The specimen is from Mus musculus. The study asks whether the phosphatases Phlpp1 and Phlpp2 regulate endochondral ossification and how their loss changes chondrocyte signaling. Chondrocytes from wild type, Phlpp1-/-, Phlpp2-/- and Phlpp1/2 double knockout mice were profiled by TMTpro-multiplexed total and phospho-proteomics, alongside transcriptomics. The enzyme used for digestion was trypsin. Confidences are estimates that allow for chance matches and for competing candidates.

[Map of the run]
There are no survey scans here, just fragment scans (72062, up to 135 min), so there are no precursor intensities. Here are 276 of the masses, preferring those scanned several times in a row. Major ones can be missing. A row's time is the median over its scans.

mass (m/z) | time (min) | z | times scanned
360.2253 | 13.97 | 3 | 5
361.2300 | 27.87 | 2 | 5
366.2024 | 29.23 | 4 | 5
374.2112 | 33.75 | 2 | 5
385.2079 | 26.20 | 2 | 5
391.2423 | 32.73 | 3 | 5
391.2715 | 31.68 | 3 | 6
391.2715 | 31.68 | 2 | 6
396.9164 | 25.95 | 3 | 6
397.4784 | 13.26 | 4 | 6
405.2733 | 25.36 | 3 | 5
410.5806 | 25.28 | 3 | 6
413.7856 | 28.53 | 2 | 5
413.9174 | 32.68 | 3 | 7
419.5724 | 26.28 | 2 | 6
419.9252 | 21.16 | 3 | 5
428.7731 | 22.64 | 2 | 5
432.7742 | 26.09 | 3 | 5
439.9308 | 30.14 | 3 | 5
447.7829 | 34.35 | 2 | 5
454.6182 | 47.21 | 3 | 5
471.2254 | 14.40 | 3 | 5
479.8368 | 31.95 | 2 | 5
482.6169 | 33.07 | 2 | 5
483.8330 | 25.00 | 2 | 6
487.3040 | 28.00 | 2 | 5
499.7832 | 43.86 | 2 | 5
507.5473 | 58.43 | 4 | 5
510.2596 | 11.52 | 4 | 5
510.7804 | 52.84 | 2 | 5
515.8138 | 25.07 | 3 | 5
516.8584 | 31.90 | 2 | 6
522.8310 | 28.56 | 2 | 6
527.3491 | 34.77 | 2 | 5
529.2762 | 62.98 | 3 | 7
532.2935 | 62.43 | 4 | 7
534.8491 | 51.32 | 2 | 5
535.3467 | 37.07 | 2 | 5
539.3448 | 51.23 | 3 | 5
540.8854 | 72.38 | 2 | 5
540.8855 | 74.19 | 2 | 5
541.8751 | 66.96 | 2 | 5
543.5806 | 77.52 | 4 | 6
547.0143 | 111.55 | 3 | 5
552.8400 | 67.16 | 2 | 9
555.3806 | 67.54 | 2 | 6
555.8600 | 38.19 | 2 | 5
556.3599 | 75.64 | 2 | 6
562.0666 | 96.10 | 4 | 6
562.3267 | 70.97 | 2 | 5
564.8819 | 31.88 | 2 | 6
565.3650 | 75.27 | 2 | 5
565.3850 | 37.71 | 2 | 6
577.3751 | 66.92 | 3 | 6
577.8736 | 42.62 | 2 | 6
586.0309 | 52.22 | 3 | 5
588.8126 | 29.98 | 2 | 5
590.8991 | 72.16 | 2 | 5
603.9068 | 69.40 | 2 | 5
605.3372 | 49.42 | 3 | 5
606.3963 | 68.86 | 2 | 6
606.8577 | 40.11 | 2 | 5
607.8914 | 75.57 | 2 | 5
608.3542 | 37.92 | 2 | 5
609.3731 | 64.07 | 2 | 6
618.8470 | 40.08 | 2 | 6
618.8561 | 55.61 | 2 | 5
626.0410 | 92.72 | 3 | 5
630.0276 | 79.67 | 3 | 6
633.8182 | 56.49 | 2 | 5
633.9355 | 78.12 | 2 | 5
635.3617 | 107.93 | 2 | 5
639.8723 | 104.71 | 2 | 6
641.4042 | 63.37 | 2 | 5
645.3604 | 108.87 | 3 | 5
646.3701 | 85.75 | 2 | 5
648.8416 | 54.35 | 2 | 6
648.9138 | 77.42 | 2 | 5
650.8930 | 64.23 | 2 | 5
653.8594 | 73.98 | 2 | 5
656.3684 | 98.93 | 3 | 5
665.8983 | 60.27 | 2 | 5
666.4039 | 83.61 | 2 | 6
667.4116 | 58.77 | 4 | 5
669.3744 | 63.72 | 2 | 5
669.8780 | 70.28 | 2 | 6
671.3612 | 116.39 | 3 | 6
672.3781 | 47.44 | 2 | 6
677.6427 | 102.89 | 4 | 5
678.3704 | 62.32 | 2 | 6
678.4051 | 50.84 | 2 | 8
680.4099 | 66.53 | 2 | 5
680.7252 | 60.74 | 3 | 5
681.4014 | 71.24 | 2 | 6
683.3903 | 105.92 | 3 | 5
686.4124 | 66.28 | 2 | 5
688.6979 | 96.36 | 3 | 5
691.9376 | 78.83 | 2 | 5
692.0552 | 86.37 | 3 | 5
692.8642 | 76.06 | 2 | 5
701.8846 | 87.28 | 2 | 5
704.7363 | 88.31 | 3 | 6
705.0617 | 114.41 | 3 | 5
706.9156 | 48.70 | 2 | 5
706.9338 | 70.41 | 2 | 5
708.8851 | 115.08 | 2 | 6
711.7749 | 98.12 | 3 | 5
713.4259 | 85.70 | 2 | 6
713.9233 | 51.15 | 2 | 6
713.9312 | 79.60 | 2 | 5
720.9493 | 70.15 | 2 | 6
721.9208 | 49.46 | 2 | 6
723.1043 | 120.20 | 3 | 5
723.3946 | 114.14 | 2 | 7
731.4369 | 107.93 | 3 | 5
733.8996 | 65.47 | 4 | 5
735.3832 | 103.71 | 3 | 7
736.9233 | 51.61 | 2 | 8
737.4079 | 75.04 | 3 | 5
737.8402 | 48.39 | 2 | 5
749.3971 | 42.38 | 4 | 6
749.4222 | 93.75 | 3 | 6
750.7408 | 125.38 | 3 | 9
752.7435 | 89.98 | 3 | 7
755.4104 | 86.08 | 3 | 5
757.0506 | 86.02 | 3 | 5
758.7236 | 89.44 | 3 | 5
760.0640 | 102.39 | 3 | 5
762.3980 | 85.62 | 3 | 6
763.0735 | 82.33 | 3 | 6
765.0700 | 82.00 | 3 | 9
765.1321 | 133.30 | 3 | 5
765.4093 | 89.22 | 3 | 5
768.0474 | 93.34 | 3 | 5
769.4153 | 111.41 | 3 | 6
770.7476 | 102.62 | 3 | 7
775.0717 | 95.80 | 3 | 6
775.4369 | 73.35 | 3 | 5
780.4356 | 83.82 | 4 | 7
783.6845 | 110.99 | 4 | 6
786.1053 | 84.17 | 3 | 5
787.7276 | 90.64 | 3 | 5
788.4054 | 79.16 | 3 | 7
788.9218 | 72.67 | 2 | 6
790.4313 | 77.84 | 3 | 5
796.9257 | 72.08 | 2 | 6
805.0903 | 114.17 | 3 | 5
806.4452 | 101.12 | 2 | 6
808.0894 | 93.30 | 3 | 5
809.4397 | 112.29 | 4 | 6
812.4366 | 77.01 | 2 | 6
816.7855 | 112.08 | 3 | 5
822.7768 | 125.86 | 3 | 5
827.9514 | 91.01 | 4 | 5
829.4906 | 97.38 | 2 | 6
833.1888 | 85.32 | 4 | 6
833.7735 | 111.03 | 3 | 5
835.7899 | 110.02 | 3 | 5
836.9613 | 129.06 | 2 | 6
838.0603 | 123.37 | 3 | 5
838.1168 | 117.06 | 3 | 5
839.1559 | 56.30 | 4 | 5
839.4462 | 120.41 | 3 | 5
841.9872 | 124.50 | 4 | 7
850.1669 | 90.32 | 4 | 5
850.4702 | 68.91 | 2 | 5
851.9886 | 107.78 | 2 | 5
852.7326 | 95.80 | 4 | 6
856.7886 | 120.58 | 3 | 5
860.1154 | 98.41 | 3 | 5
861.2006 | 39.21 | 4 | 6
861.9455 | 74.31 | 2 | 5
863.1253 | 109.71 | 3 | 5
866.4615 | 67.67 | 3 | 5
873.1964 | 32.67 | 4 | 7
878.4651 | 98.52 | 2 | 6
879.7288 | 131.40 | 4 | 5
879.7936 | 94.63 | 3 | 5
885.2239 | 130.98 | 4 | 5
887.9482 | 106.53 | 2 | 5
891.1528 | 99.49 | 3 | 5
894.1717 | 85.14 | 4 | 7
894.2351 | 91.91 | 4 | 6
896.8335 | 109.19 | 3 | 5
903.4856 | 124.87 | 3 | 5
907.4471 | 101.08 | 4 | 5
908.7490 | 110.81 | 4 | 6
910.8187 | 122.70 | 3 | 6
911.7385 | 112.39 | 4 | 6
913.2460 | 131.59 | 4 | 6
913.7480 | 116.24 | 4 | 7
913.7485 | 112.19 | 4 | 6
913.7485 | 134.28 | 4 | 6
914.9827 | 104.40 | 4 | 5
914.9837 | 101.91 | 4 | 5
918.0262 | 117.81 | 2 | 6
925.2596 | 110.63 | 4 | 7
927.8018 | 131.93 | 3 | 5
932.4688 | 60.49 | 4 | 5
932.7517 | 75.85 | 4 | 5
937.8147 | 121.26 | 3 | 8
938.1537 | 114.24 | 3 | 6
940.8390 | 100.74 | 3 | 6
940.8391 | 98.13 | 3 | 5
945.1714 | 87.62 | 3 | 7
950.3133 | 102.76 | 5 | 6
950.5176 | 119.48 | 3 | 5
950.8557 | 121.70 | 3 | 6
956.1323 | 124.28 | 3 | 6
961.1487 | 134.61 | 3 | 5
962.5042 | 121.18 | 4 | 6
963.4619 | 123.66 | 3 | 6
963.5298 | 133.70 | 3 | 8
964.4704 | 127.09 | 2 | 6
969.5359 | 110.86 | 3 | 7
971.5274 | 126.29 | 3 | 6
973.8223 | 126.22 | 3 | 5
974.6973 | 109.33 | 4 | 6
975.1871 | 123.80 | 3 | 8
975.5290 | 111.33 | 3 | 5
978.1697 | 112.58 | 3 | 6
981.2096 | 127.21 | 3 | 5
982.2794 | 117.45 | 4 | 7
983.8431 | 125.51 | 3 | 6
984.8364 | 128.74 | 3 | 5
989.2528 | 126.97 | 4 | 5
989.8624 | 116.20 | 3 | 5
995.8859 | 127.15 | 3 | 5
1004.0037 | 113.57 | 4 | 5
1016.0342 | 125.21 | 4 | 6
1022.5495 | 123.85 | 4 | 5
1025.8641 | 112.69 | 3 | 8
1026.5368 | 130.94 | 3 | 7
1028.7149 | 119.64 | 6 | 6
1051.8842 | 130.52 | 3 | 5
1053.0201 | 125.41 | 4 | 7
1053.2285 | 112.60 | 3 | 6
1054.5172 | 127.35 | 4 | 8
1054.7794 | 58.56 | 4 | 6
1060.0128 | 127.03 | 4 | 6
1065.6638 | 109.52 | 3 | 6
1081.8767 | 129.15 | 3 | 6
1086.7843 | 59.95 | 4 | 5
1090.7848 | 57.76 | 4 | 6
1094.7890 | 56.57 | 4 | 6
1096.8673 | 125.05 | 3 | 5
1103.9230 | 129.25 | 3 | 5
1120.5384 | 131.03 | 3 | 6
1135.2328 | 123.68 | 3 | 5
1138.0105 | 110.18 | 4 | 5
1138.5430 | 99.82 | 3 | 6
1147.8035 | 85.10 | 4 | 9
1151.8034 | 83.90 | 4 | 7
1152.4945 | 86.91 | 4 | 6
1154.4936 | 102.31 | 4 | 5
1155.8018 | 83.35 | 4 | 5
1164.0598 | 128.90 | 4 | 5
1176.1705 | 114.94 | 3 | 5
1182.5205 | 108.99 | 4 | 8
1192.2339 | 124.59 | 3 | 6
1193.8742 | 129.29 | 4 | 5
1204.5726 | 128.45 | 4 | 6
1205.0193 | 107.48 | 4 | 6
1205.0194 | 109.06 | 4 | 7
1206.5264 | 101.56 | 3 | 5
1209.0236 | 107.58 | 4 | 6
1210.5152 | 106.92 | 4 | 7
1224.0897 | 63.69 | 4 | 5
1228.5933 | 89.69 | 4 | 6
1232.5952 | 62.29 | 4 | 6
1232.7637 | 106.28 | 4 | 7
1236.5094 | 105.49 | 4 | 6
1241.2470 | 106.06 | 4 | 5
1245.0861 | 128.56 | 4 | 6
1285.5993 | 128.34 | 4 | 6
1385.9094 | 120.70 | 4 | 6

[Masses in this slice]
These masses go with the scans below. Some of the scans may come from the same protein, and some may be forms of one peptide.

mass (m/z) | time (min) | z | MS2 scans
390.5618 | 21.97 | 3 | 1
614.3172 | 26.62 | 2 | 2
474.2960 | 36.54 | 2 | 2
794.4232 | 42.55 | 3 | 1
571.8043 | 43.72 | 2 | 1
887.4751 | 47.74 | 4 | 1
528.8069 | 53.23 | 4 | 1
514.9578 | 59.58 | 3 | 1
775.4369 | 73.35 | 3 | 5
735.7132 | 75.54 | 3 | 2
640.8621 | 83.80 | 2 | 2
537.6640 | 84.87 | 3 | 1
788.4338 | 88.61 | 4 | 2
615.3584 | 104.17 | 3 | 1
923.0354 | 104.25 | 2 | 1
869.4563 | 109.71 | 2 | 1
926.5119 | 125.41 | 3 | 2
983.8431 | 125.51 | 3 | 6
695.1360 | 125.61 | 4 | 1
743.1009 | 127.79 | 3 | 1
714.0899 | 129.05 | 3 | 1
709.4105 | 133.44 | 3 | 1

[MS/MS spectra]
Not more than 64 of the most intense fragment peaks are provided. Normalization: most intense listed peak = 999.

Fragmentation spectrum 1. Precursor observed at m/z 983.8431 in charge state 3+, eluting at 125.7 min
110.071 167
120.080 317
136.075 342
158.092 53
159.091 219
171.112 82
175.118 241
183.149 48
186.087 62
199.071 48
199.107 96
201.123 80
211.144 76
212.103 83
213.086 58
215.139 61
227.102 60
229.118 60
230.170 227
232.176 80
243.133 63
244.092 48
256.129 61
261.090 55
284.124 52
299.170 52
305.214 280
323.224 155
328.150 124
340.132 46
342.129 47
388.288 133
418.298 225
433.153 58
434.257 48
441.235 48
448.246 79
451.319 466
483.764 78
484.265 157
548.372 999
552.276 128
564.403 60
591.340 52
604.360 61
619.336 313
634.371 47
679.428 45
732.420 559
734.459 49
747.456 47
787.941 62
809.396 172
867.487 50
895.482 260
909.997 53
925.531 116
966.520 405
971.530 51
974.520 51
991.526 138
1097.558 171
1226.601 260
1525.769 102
Best hit: [TMTpro]-EGQLYAMELQGFWMDIGQPK[TMTpro], probability 90%
Interpreted peaks:
120.08 → immonium F
136.08 → immonium Y
158.09 → internal-GQ-CO
159.09 → immonium W
171.11 → internal-IG
186.09 → internal-GQ
201.12 → internal-DI-CO
215.14 → internal-EL-CO
229.12 → internal-DI
243.13 → internal-EL
261.09 → internal-ME
299.17 → internal-GQL
305.21 → whole tag
433.15 → internal-WMD
434.26 → b1
451.32 → y1
548.37 → y2
591.34 → a3
619.34 → b3
732.42 → b4
867.49 → a5
895.48 → b5
966.52 → b6
1097.56 → b7
1226.60 → b8

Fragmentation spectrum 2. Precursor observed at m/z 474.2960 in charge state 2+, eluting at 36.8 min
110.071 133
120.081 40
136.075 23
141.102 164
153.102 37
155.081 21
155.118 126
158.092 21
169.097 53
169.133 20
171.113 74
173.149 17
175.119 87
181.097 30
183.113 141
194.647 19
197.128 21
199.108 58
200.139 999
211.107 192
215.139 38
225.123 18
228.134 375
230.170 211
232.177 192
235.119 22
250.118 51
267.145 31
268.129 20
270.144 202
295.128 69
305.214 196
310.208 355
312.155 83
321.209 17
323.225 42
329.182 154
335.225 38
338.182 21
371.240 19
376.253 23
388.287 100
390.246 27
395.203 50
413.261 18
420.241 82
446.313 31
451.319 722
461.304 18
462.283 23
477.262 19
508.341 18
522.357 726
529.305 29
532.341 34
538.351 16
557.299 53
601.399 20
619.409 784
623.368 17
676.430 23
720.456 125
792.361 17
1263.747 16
Best hit: AGVTPAK[TMTpro], probability 50%; alternatively AGVTAPK[TMTpro], probability 10%
Interpreted peaks (first sequence):
141.10 → internal-PA-CO
169.10 → internal-PA
171.11 → internal-TP-CO
181.10 → internal-TP-H2O
199.11 → internal-TP
200.14 → a3
228.13 → b3
270.14 → internal-TPA
305.21 → whole tag
329.18 → b4
451.32 → y1
522.36 → y2
601.40 → y3-H2O
619.41 → y3
720.46 → y4

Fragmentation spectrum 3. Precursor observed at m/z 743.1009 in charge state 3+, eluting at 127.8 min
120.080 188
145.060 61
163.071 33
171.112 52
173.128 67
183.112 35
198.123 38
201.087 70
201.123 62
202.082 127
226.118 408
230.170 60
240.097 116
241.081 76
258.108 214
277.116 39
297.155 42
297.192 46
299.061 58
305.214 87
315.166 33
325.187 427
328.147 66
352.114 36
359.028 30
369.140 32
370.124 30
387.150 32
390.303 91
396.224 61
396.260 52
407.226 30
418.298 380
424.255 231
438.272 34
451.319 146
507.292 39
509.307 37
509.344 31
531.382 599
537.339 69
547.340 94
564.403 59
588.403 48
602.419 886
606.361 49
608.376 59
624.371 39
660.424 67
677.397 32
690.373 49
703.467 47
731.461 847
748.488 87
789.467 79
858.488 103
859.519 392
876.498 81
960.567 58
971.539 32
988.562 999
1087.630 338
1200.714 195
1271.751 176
Best hit: [TMTpro]-LLAEQEVLAPQVVLSLGGS, probability 99%
Interpreted peaks:
145.06 → y2-H2O
163.07 → y2
171.11 → internal-LG
173.13 → internal-LS-CO
183.11 → internal-LS-H2O
198.12 → internal-PQ-CO
201.09 → internal-AE
201.12 → internal-LS
202.08 → y3-H2O
226.12 → internal-PQ
240.10 → internal-EQ-H2O
258.11 → internal-EQ
297.16 → internal-APQ
305.21 → whole tag
315.17 → y4-H2O
325.19 → internal-PQV
369.14 → internal-EQE-H2O
387.15 → internal-EQE
390.30 → a1
396.22 → internal-APQV
418.30 → b1
424.26 → internal-PQVV
531.38 → b2
537.34 → internal-PQVVL
602.42 → b3
624.37 → internal-PQVVLS
703.47 → a4
731.46 → b4
859.52 → b5
960.57 → a6
971.54 → b6-NH3
988.56 → b6
1087.63 → b7
1200.71 → b8
1271.75 → b9

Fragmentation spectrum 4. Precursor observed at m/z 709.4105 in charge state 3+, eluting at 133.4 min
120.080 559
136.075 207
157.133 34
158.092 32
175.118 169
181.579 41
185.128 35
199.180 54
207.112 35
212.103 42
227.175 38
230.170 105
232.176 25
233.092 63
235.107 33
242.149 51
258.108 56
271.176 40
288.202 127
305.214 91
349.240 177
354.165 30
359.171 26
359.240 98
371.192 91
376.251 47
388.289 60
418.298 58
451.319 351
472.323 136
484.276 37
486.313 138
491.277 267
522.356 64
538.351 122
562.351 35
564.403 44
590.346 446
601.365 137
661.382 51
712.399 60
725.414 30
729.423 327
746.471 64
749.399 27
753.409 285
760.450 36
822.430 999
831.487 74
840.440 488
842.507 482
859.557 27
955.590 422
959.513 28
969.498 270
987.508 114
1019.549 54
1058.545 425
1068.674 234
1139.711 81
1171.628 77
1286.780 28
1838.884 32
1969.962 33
Best hit: [TMTpro]-ADVYSFAIILQEIALR, probability 99%
Interpreted peaks:
120.08 → immonium F
136.08 → immonium Y
157.13 → internal-AI-CO
158.09 → y1-NH3
175.12 → y1
185.13 → internal-AI
199.18 → internal-II-CO
207.11 → internal-SF-CO
227.18 → internal-II
235.11 → internal-SF
242.15 → internal-LQ
258.11 → internal-QE
271.18 → y2-NH3
288.20 → y2
305.21 → whole tag
359.24 → y3
371.19 → internal-LQE
376.25 → b1
472.32 → y4
484.28 → internal-ILQE
491.28 → b2
562.35 → a3
590.35 → b3
601.37 → y5
712.40 → y6-NH3
725.41 → a4
729.42 → y6
753.41 → b4
822.43 → b5-H2O
840.44 → b5
842.51 → y7
955.59 → y8
959.51 → a6
969.50 → b6-H2O
987.51 → b6
1058.55 → b7
1068.67 → y9
1139.71 → y10
1171.63 → b8
1286.78 → y11

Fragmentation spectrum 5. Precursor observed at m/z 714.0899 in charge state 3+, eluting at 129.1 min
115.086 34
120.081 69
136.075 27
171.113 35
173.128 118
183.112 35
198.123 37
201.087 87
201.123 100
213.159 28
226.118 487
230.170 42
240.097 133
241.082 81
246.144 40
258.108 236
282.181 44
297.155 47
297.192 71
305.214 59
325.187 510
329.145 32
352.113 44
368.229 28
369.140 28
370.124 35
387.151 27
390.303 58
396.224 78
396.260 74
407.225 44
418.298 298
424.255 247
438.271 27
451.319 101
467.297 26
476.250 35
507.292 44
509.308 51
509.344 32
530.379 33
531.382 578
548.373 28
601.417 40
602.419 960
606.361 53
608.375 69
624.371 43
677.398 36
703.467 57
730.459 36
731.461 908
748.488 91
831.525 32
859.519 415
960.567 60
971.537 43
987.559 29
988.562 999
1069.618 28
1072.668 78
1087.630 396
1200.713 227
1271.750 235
Against scan 3, this peptide measures about 87.03 Da lighter. The peaks in common include that scan's b2, b3, b4, b5, b6, b7, b8 and b9.
Best hit: [TMTpro]-LLAEQEVLAPQVVLSLGG, probability 99%
Interpreted peaks:
171.11 → internal-LG
173.13 → internal-LS-CO
183.11 → internal-LS-H2O
198.12 → internal-PQ-CO
201.09 → internal-AE
201.12 → internal-LS
213.16 → internal-VL
226.12 → internal-PQ
240.10 → internal-EQ-H2O
246.14 → y3
258.11 → internal-EQ
282.18 → internal-LAP
297.16 → internal-APQ
305.21 → whole tag
325.19 → internal-PQV
329.15 → internal-AEQ
369.14 → internal-EQE-H2O
387.15 → internal-EQE
390.30 → a1
396.22 → internal-APQV
418.30 → b1
424.26 → internal-PQVV
531.38 → b2
602.42 → b3
624.37 → internal-PQVVLS
703.47 → a4
731.46 → b4
831.53 → a5
859.52 → b5
960.57 → a6
971.54 → b6-NH3
988.56 → b6
1069.62 → b7-H2O
1087.63 → b7
1200.71 → b8
1271.75 → b9

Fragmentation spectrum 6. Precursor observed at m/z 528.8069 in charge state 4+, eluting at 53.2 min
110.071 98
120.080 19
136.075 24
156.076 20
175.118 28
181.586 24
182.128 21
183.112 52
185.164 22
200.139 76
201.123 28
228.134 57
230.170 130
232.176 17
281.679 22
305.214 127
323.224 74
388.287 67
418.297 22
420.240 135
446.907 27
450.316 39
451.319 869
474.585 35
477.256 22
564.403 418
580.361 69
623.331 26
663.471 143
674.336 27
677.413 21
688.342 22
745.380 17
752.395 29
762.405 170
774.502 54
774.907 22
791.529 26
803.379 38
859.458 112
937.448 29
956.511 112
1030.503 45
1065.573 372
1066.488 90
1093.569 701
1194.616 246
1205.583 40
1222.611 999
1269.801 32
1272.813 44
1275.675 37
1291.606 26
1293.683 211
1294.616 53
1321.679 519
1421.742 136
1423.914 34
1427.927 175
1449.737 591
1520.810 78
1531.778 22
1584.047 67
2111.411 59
Best hit: [TMTpro]-N[Deamidated]GERPPHEVQVIK[TMTpro], probability 99%
Interpreted peaks:
110.07 → immonium H
200.14 → internal-VQ-CO
228.13 → internal-VQ
305.21 → whole tag
420.24 → b1
451.32 → y1
564.40 → y2
663.47 → y3
688.34 → internal-PPHEVQ
745.38 → b4-NH3
762.41 → b4
774.50 → y4-NH3
774.91 → b11²⁺
791.53 → y4
859.46 → b5
956.51 → b6
1065.57 → a7
1093.57 → b7
1194.62 → a8
1205.58 → b8-NH3
1222.61 → b8
1293.68 → a9
1321.68 → b9
1421.74 → a10
1449.74 → b10
1531.78 → b11-NH3

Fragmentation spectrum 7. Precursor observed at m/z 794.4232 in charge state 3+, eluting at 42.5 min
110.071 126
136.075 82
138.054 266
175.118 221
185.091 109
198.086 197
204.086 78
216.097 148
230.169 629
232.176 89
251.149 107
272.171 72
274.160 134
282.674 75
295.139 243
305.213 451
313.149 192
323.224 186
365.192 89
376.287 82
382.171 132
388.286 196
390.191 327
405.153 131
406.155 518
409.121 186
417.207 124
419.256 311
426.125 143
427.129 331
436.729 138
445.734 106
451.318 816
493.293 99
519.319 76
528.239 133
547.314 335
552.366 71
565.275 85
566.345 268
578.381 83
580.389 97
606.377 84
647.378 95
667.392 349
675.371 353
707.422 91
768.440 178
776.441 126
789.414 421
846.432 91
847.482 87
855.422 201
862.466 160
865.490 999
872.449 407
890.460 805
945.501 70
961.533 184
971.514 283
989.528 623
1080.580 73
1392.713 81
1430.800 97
Best hit: [TMTpro]-NQQNTVPSQSQPTTDK[TMTpro], probability 99%
Interpreted peaks:
185.09 → internal-PS
198.09 → internal-NT-H2O
216.10 → internal-NT
295.14 → internal-PSQ-H2O
305.21 → whole tag
313.15 → internal-PSQ
419.26 → b1
451.32 → y1
519.32 → a2
528.24 → internal-PSQSQ
547.31 → b2
566.35 → y2
647.38 → a3
667.39 → y3
675.37 → b3
768.44 → y4
789.41 → b4
847.48 → y5-H2O
862.47 → a5
865.49 → y5
872.45 → b5-H2O
890.46 → b5
961.53 → a6
971.51 → b6-H2O
989.53 → b6
1080.58 → y7
1392.71 → y10

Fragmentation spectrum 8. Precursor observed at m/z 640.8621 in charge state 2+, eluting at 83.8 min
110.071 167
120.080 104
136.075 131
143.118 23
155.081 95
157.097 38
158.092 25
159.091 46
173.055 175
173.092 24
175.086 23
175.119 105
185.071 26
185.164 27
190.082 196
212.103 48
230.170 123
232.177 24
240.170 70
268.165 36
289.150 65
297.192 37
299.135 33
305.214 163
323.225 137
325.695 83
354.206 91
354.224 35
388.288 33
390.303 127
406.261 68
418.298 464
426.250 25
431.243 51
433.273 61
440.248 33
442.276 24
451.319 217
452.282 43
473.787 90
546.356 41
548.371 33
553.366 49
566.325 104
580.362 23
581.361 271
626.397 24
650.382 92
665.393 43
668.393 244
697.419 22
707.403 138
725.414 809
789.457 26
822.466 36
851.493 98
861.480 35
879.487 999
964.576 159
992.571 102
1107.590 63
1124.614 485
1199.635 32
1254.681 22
Best hit: [TMTpro]-LYSGPGIVGN, probability 99%
Interpreted peaks:
136.08 → immonium Y
155.08 → internal-GP
157.10 → internal-VG
173.06 → y2-NH3
190.08 → y2
212.10 → internal-GPG
268.17 → internal-PGI
289.15 → y3
299.14 → internal-SGPG
305.21 → whole tag
390.30 → a1
418.30 → b1
553.37 → a2
581.36 → b2
650.38 → b3-H2O
668.39 → b3
697.42 → a4
707.40 → b4-H2O
725.41 → b4
822.47 → b5
851.49 → a6
861.48 → b6-H2O
879.49 → b6
964.58 → a7
992.57 → b7

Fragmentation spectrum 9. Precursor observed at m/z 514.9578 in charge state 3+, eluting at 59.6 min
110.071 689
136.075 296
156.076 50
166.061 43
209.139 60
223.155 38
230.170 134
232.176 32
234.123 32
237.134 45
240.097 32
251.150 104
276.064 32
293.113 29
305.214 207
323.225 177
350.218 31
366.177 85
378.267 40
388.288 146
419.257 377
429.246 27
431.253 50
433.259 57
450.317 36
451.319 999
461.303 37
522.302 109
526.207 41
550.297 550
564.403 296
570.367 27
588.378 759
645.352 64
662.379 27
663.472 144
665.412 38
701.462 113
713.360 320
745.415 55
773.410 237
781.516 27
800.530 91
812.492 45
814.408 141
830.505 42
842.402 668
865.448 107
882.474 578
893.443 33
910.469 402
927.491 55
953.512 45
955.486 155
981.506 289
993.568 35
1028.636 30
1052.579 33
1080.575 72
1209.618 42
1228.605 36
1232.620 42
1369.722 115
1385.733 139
Best hit: [TMTpro]-NMYELHK[TMTpro], probability 99%
Interpreted peaks:
110.07 → immonium H
136.08 → immonium Y
223.16 → internal-LH-CO
251.15 → internal-LH
293.11 → internal-YE
305.21 → whole tag
419.26 → b1
451.32 → y1
522.30 → a2
550.30 → b2
570.37 → y2-H2O
588.38 → y2
701.46 → y3
713.36 → b3
812.49 → y4-H2O
814.41 → a4
830.51 → y4
842.40 → b4
927.49 → a5
955.49 → b5
993.57 → y5

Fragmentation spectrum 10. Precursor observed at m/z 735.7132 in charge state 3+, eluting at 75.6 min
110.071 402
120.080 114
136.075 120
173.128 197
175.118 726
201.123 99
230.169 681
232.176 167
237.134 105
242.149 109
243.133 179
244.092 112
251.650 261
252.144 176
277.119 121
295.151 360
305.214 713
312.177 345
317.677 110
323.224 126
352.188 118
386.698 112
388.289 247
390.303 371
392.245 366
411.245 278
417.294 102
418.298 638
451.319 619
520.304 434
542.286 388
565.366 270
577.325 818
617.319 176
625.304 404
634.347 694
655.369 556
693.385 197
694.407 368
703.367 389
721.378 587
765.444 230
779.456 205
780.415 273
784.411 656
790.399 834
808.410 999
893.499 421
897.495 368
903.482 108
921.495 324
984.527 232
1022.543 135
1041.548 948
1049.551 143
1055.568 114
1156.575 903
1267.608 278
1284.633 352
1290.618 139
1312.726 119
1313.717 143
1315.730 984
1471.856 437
Best hit: [TMTpro]-SQGGSSLQDGSLELMVHR, probability 99%
Interpreted peaks:
110.07 → immonium H
173.13 → internal-SL-CO
175.12 → y1
201.12 → internal-SL
237.13 → internal-VH
242.15 → internal-LQ
243.13 → internal-LE
244.09 → internal-QD
295.15 → y2-NH3
305.21 → whole tag
312.18 → y2
392.25 → b1
411.25 → y3
520.30 → b2
542.29 → y4
577.33 → b3
617.32 → b4-NH3
634.35 → b4
655.37 → y5
693.39 → a5
703.37 → b5-H2O
721.38 → b5
780.42 → a6
784.41 → y6
790.40 → b6-H2O
808.41 → b6
893.50 → a7
897.50 → y7
903.48 → b7-H2O
921.50 → b7
984.53 → y8
1041.55 → y9
1049.55 → b8
1156.58 → y10
1267.61 → y11-NH3
1284.63 → y11
1290.62 → b11-H2O

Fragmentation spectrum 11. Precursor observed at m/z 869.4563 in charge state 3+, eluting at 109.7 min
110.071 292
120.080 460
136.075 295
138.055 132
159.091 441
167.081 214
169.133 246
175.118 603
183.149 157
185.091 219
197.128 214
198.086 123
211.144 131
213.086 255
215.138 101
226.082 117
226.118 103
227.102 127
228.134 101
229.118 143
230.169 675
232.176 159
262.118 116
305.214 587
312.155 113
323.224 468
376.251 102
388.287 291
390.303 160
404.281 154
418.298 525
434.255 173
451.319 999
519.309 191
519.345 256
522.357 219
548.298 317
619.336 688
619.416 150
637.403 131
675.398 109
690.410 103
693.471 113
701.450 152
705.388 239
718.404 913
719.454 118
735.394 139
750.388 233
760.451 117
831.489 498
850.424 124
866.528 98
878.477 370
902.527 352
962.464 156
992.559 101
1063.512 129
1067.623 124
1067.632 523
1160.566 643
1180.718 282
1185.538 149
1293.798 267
Best hit: [TMTpro]-NEAVLAWDQIPVDDQNGFIR picked at isotope +2, probability 90%
Interpreted peaks:
120.08 → immonium F
159.09 → immonium W
175.12 → y1
305.21 → whole tag
312.16 → internal-PVD
548.30 → b2
619.34 → b3
690.41 → a4
718.40 → b4
831.49 → b5
902.53 → b6
1063.51 → y9
1160.57 → y10

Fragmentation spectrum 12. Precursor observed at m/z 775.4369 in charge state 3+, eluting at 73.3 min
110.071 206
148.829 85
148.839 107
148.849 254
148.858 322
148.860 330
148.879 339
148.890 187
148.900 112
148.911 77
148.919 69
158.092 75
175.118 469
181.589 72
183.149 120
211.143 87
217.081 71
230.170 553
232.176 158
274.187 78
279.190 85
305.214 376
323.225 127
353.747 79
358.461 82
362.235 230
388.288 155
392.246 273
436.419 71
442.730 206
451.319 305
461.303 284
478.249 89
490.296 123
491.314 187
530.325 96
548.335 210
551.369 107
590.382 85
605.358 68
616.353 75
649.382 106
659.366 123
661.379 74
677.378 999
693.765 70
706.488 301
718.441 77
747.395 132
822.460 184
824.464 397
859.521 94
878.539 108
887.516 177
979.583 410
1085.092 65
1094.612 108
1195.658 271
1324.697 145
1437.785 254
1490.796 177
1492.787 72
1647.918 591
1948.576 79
Best hit: [TMTpro]-GVSEPLLETDTGDK[TMTpro]VR, probability 99%
Interpreted peaks:
158.09 → y1-NH3
175.12 → y1
183.15 → internal-PL-CO
211.14 → internal-PL
217.08 → internal-SE
274.19 → y2
305.21 → whole tag
353.75 → y3²⁺
362.24 → b1
461.30 → b2
490.30 → y6²⁺
530.33 → b3-H2O
548.34 → b3
605.36 → internal-GDK[TMTpro]
649.38 → a4
659.37 → b4-H2O
677.38 → b4
706.49 → y3
824.46 → y12²⁺
859.52 → a6
878.54 → y5
887.52 → b6
979.58 → y6
1094.61 → y7
1195.66 → y8
1324.70 → y9
1437.79 → y10
1647.92 → y12

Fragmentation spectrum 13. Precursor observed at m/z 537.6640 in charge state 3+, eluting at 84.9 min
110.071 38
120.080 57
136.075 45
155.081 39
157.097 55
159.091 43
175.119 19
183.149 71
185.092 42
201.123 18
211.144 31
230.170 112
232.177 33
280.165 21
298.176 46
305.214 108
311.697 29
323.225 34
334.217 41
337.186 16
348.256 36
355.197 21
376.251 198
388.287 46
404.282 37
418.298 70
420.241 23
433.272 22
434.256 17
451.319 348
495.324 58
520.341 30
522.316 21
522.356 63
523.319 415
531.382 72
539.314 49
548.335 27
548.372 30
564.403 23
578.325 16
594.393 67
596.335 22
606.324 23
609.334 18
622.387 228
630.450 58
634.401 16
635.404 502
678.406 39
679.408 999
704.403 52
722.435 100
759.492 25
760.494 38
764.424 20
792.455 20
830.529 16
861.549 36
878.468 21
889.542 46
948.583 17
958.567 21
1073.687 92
Best hit: [TMTpro]-AFVGPLSPSK[TMTpro], probability 99%
Interpreted peaks:
120.08 → immonium F
155.08 → internal-GP
157.10 → internal-VG
183.15 → internal-PL-CO
185.09 → internal-SP
201.12 → internal-LS
211.14 → internal-PL
280.17 → internal-PLS-H2O
298.18 → internal-PLS
305.21 → whole tag
348.26 → a1
355.20 → internal-GPLS
376.25 → b1
451.32 → y1
495.32 → a2
520.34 → y2-H2O
523.32 → b2
594.39 → a3
622.39 → b3
635.40 → y3
679.41 → b4
722.44 → y4
861.55 → a6
889.54 → b6
958.57 → b7-H2O

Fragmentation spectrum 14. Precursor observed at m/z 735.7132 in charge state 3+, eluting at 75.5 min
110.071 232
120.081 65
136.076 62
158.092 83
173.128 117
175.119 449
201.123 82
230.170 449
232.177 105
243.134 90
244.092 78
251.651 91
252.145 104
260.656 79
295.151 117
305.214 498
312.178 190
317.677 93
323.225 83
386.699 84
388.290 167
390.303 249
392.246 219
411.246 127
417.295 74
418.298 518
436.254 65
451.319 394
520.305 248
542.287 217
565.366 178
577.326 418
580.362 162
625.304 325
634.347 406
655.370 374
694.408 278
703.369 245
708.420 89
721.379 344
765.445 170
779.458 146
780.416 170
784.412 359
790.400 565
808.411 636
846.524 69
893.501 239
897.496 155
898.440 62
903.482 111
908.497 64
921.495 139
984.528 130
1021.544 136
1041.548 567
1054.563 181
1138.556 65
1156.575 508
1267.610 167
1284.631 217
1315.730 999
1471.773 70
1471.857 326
Same precursor as scan 10 and at about the same time. The peaks in common include that scan's y4, y5, y6, y7, y8, y9, y10 and y11.
Best hit: [TMTpro]-SQGGSSLQDGSLELMVHR, probability 99%
Interpreted peaks:
110.07 → immonium H
158.09 → y1-NH3
173.13 → internal-SL-CO
175.12 → y1
201.12 → internal-SL
243.13 → internal-LE
244.09 → internal-QD
295.15 → y2-NH3
305.21 → whole tag
312.18 → y2
392.25 → b1
411.25 → y3
520.31 → b2
542.29 → y4
577.33 → b3
634.35 → b4
655.37 → y5
703.37 → b5-H2O
721.38 → b5
780.42 → a6
784.41 → y6
790.40 → b6-H2O
808.41 → b6
893.50 → a7
897.50 → y7
898.44 → y17-H2O²⁺
903.48 → b7-H2O
921.50 → b7
984.53 → y8
1041.55 → y9
1138.56 → y10-H2O
1156.58 → y10
1267.61 → y11-NH3
1284.63 → y11

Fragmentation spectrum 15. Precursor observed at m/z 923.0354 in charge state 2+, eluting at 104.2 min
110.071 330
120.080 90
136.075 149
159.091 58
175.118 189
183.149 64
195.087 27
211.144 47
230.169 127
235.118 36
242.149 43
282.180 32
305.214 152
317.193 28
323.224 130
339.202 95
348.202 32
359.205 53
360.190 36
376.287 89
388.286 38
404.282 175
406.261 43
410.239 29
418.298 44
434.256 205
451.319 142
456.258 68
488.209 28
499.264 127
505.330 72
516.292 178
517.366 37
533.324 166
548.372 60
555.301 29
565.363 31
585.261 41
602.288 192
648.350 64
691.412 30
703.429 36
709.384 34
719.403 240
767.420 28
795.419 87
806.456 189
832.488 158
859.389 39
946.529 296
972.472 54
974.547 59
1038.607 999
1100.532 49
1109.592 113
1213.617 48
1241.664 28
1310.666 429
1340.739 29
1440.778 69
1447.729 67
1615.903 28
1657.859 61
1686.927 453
Best hit: [TMTpro]-VTVSDPALQIPPFR picked at isotope +1, probability 70%
Interpreted peaks:
120.08 → immonium F
175.12 → y1
282.18 → internal-PAL
305.21 → whole tag
339.20 → internal-QIP
376.29 → a1
404.28 → b1
410.24 → internal-PALQ
499.26 → y4-NH3
505.33 → b2
516.29 → y4
806.46 → b5
974.55 → b7
1038.61 → y9
1440.78 → y13

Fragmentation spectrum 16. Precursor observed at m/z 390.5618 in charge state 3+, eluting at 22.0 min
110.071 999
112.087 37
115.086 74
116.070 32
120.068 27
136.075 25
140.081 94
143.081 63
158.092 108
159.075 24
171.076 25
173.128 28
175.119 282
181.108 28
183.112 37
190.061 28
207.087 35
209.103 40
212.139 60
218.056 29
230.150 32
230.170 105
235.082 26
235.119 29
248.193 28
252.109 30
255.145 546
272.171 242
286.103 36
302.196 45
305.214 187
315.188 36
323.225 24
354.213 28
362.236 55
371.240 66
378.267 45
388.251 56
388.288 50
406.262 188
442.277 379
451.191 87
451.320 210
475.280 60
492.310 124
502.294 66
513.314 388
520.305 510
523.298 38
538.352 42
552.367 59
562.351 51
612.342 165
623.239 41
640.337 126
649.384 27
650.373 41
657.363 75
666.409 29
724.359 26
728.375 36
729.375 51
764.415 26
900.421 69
Best hit: [TMTpro]-TNHAAVPR, probability 99%
Interpreted peaks:
110.07 → immonium H
112.09 → immonium R-NH3
115.09 → internal-AA-CO
143.08 → internal-AA
158.09 → y1-NH3
175.12 → y1
181.11 → internal-HA-CO
209.10 → internal-HA
252.11 → internal-NH
255.15 → y2-NH3
272.17 → y2
305.21 → whole tag
354.21 → y3-NH3
371.24 → y3
378.27 → a1
406.26 → b1
442.28 → y4
492.31 → a2
502.29 → b2-H2O
513.31 → y5
520.31 → b2
640.34 → b3-NH3
650.37 → y6
657.36 → b3
764.42 → y7

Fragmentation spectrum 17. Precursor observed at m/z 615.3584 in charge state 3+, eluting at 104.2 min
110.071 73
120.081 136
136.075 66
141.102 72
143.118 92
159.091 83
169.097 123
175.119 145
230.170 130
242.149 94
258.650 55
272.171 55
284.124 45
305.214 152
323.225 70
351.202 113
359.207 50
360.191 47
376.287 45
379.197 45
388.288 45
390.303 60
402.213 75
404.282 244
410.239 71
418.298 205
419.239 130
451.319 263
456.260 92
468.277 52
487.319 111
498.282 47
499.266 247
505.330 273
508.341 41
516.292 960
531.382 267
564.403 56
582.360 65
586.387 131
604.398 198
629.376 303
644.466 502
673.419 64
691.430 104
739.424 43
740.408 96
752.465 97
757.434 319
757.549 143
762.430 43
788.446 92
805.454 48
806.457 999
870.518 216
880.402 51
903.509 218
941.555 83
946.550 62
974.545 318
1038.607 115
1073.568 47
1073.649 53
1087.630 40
Best hit: [TMTpro]-VTVSDPALQIPPFR, probability 99%
Interpreted peaks:
120.08 → immonium F
141.10 → internal-PA-CO
169.10 → internal-PA
175.12 → y1
242.15 → internal-LQ
258.65 → y4²⁺
284.12 → internal-DPA
305.21 → whole tag
376.29 → a1
402.21 → y3-NH3
404.28 → b1
410.24 → internal-PALQ
419.24 → y3
487.32 → b2-H2O
498.28 → y4-H2O
499.27 → y4-NH3
505.33 → b2
516.29 → y4
586.39 → b3-H2O
604.40 → b3
629.38 → y5
673.42 → b4-H2O
691.43 → b4
740.41 → y6-NH3
757.43 → y6
788.45 → b5-H2O
806.46 → b5
870.52 → y7
903.51 → b6
941.56 → y8
946.55 → a7
974.55 → b7
1038.61 → y9
1087.63 → b8

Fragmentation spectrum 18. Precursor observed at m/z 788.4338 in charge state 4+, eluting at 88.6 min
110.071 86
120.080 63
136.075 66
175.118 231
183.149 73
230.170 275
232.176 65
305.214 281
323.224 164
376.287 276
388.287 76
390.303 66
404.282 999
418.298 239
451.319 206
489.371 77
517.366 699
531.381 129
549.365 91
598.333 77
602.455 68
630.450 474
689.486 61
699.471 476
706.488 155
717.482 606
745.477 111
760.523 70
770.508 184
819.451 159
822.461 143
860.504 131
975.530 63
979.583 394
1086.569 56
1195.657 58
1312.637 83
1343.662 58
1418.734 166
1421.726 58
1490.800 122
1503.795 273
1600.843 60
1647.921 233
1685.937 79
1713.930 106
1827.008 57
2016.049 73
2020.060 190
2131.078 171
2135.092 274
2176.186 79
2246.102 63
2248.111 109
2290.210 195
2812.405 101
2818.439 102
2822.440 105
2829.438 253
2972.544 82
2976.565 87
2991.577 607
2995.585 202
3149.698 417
Relative to scan 12, the neutral mass is about 826.42 Da heavier. The peaks in common include that scan's y1, y3, y6, y8 and y12. Shifted by that mass: scan 12's b4 to 1503.80 (b11 here), b6 to 1713.93 (b13 here).
Best hit: [TMTpro]-LLVDDDRGVSEPLLETDTGDK[TMTpro]VR, probability 99%
Interpreted peaks:
175.12 → y1
305.21 → whole tag
390.30 → a1
418.30 → b1
531.38 → b2
598.33 → y8²⁺
602.46 → a3
630.45 → b3
706.49 → y3
717.48 → a4
745.48 → b4
860.50 → b5
975.53 → b6
979.58 → y6
1086.57 → b17²⁺
1195.66 → y8
1503.80 → b11
1600.84 → b12
1647.92 → y12
1685.94 → a13
1713.93 → b13
1827.01 → b14
2176.19 → y17

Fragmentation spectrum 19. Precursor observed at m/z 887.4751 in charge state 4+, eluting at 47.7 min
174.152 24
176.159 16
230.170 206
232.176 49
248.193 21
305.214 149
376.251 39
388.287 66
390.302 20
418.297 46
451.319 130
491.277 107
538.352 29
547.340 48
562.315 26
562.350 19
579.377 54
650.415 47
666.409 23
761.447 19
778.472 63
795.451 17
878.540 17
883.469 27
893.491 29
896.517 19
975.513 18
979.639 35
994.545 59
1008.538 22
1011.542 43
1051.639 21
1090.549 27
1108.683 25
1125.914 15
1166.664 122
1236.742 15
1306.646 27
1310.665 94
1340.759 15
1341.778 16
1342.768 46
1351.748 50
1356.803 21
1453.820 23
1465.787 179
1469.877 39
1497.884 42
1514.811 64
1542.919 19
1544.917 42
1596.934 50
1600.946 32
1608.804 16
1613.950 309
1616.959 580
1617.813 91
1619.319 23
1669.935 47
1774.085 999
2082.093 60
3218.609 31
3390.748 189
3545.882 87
Best hit: [TMTpro]-ADAGK[TMTpro]DANNPAEN[Deamidated]GDAK[TMTpro]TDQAQK[TMTpro], probability 90%
Interpreted peaks:
305.21 → whole tag
376.25 → b1
451.32 → y1
491.28 → b2
562.32 → b3
562.35 → y2-NH3
579.38 → y2
650.42 → y3
761.45 → y4-NH3
778.47 → y4
893.49 → y5
994.55 → y6
1051.64 → b5
1166.66 → b6
1351.75 → b8
1465.79 → b9
1497.88 → y8
1669.94 → y10
2082.09 → y14

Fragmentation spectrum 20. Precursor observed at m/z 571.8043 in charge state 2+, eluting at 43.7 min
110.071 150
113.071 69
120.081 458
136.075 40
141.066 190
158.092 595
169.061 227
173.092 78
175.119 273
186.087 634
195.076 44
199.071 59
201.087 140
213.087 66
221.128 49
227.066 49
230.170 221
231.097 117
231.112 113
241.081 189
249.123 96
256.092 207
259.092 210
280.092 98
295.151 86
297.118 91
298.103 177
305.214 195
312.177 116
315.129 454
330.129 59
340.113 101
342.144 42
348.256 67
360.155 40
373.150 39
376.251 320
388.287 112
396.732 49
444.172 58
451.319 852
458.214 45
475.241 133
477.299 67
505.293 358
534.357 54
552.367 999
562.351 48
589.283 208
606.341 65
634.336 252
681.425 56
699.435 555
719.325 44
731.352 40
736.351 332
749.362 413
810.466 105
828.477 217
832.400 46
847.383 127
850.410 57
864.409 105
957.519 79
Best hit: NAEEFTK[TMTpro], probability 98%
Interpreted peaks:
120.08 → immonium F
158.09 → a2
169.06 → b2-NH3
173.09 → internal-AE-CO
186.09 → b2
201.09 → internal-AE
221.13 → internal-FT-CO
231.10 → internal-EE-CO
231.11 → internal-FT-H2O
241.08 → internal-EE-H2O
249.12 → internal-FT
259.09 → internal-EE
297.12 → b3-H2O
298.10 → b3-NH3
305.21 → whole tag
315.13 → b3
330.13 → internal-AEE
444.17 → b4
451.32 → y1
534.36 → y2-H2O
552.37 → y2
681.43 → y3-H2O
699.44 → y3
810.47 → y4-H2O
828.48 → y4
957.52 → y5

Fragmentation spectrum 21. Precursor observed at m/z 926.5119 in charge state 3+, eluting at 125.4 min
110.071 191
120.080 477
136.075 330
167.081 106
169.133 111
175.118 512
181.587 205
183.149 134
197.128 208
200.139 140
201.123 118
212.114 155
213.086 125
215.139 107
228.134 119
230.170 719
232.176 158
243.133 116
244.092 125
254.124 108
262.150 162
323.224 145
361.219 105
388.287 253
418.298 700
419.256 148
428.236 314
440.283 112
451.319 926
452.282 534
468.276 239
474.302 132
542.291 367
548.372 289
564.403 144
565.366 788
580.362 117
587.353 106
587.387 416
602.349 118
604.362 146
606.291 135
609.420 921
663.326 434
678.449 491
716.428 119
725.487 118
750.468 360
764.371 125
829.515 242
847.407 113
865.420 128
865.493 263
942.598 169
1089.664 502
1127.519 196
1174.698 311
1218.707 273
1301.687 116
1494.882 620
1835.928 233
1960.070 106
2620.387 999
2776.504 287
Best hit: [TMTpro]-NEDTTFDK[TMTpro]EFLLELLVSR, probability 99%
Interpreted peaks:
120.08 → immonium F
175.12 → y1
262.15 → y2
361.22 → y3
419.26 → b1
474.30 → y4
587.39 → y5
663.33 → b3
716.43 → y6
764.37 → b4
829.52 → y7
847.41 → b5-H2O
865.42 → b5
942.60 → y8
1089.66 → y9
1127.52 → b7
1218.71 → y10
1835.93 → b10

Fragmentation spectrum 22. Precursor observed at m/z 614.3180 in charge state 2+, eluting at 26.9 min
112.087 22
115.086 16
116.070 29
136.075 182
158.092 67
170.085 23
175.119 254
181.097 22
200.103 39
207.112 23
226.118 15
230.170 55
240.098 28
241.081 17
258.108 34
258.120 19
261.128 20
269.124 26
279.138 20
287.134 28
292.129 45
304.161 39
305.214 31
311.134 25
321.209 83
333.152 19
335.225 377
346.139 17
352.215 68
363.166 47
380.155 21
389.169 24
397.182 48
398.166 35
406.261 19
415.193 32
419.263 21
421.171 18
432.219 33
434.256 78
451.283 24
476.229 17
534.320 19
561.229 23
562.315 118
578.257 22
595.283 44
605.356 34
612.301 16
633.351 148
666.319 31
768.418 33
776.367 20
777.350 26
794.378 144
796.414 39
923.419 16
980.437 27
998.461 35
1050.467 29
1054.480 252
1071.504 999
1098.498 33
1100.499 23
Best hit: [TMTpro]-EQAYQER, probability 99%
Interpreted peaks:
112.09 → immonium R-NH3
136.08 → immonium Y
158.09 → y1-NH3
175.12 → y1
287.13 → y2-NH3
304.16 → y2
305.21 → whole tag
363.17 → internal-QAY
406.26 → a1
415.19 → y3-NH3
421.17 → internal-YQE
432.22 → y3
434.26 → b1
534.32 → a2
562.32 → b2
578.26 → y4-NH3
595.28 → y4
605.36 → a3
633.35 → b3
666.32 → y5
768.42 → a4
776.37 → y6-H2O
777.35 → y6-NH3
794.38 → y6
796.41 → b4

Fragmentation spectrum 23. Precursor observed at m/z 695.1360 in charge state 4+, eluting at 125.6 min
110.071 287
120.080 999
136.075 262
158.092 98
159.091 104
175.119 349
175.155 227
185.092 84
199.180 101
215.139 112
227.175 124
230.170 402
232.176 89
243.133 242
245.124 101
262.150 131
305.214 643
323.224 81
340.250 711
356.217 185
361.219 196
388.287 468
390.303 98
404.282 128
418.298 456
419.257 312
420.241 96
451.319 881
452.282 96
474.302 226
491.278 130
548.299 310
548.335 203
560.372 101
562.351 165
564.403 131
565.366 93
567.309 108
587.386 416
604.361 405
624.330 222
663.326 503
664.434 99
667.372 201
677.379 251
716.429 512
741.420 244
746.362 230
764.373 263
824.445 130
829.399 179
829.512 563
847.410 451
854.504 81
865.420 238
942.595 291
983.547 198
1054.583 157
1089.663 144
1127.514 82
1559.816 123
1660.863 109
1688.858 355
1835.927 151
The same neutral mass as scan 21, in a different charge state and at about the same time. The peaks in common include scan 21's y2, y3, y4, y5, y6, y7, y8 and y9.
Best hit: [TMTpro]-NEDTTFDK[TMTpro]EFLLELLVSR, probability 99%
Interpreted peaks:
120.08 → immonium F
158.09 → y1-NH3
175.12 → y1
199.18 → internal-LL-CO
215.14 → internal-LE-CO
227.18 → internal-LL
243.13 → internal-LE
245.12 → y2-NH3
262.15 → y2
305.21 → whole tag
356.22 → internal-LLE
361.22 → y3
419.26 → b1
474.30 → y4
548.30 → b2
548.34 → internal-DK[TMTpro]
562.35 → internal-K[TMTpro]E
587.39 → y5
663.33 → b3
677.38 → internal-DK[TMTpro]E
716.43 → y6
746.36 → b4-H2O
764.37 → b4
824.45 → internal-FDK[TMTpro]E
829.51 → y7
847.41 → b5-H2O
865.42 → b5
942.60 → y8
1089.66 → y9
1127.51 → b7
1559.82 → b8
1660.86 → a9
1688.86 → b9
1835.93 → b10

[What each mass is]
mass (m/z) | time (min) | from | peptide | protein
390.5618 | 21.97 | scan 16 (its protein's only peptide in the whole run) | [TMTpro]-TNHAAVPR | Il6st (rests on one peptide)
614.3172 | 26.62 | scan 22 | [TMTpro]-EQAYQER | Aqr
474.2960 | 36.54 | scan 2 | AGVTPAK[TMTpro] (uncertain) | -
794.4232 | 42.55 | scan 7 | [TMTpro]-NQQNTVPSQSQPTTDK[TMTpro] | Ankle2
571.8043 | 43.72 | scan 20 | NAEEFTK[TMTpro] | Ube2l3
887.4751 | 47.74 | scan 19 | [TMTpro]-ADAGK[TMTpro]DANNPAEN[Deamidated]GDAK[TMTpro]TDQAQK[TMTpro] | Hmgn2
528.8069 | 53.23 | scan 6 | [TMTpro]-N[Deamidated]GERPPHEVQVIK[TMTpro] | Aqr
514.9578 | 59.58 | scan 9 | [TMTpro]-NMYELHK[TMTpro] | Eif3f
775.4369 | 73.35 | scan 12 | [TMTpro]-GVSEPLLETDTGDK[TMTpro]VR | Man2b1
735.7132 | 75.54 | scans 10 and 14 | [TMTpro]-SQGGSSLQDGSLELMVHR | Man2b1
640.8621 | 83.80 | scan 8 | [TMTpro]-LYSGPGIVGN | Gmppb
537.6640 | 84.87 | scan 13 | [TMTpro]-AFVGPLSPSK[TMTpro] | Ankle2
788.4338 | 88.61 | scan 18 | [TMTpro]-LLVDDDRGVSEPLLETDTGDK[TMTpro]VR | Man2b1
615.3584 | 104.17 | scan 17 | [TMTpro]-VTVSDPALQIPPFR | Aqr
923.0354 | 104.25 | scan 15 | [TMTpro]-VTVSDPALQIPPFR picked at isotope +1 (uncertain) | Aqr, if the peptide is right
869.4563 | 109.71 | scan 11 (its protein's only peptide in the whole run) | [TMTpro]-NEAVLAWDQIPVDDQNGFIR picked at isotope +2 | Il6st (rests on one peptide)
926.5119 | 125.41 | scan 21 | [TMTpro]-NEDTTFDK[TMTpro]EFLLELLVSR | Aqr
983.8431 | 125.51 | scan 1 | [TMTpro]-EGQLYAMELQGFWMDIGQPK[TMTpro] | Gmppb
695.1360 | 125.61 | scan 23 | [TMTpro]-NEDTTFDK[TMTpro]EFLLELLVSR | Aqr
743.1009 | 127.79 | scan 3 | [TMTpro]-LLAEQEVLAPQVVLSLGGS | Man2b1
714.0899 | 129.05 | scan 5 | [TMTpro]-LLAEQEVLAPQVVLSLGG | Man2b1
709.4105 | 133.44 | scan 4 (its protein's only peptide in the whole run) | [TMTpro]-ADVYSFAIILQEIALR | Npr2 (rests on one peptide)

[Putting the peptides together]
- Scans 1 and 8: 2 peptides of Mannose-1-phosphate guanylyltransferase catalytic subunit beta (Gmppb, Q8BTZ7). These scans cover residues 204-223 and 244-253 of its 360 residues.
- Scans 3, 5, 10, 12, 14 and 18: 5 peptides of Lysosomal alpha-mannosidase (Man2b1, O09159). These scans cover residues 799-816, 818-840 and 859-877 of its 1013 residues.
- Scans 6, 17, 21, 22 and 23: 4 peptides of RNA helicase aquarius (Aqr, Q8CFQ3). These scans cover residues 213-219, 393-410, 735-748 and 1348-1360 of its 1481 residues. Scan 15 may belong here too.
- Scans 7 and 13: 2 peptides of Ankyrin repeat and LEM domain-containing protein 2 (Ankle2, Q6P1H6). These scans cover residues 529-538 and 666-681 of its 964 residues.
- Scans 11 and 16: 2 peptides of Interleukin-6 receptor subunit beta (Il6st, Q00560). These scans cover residues 69-76 and 531-550 of its 917 residues.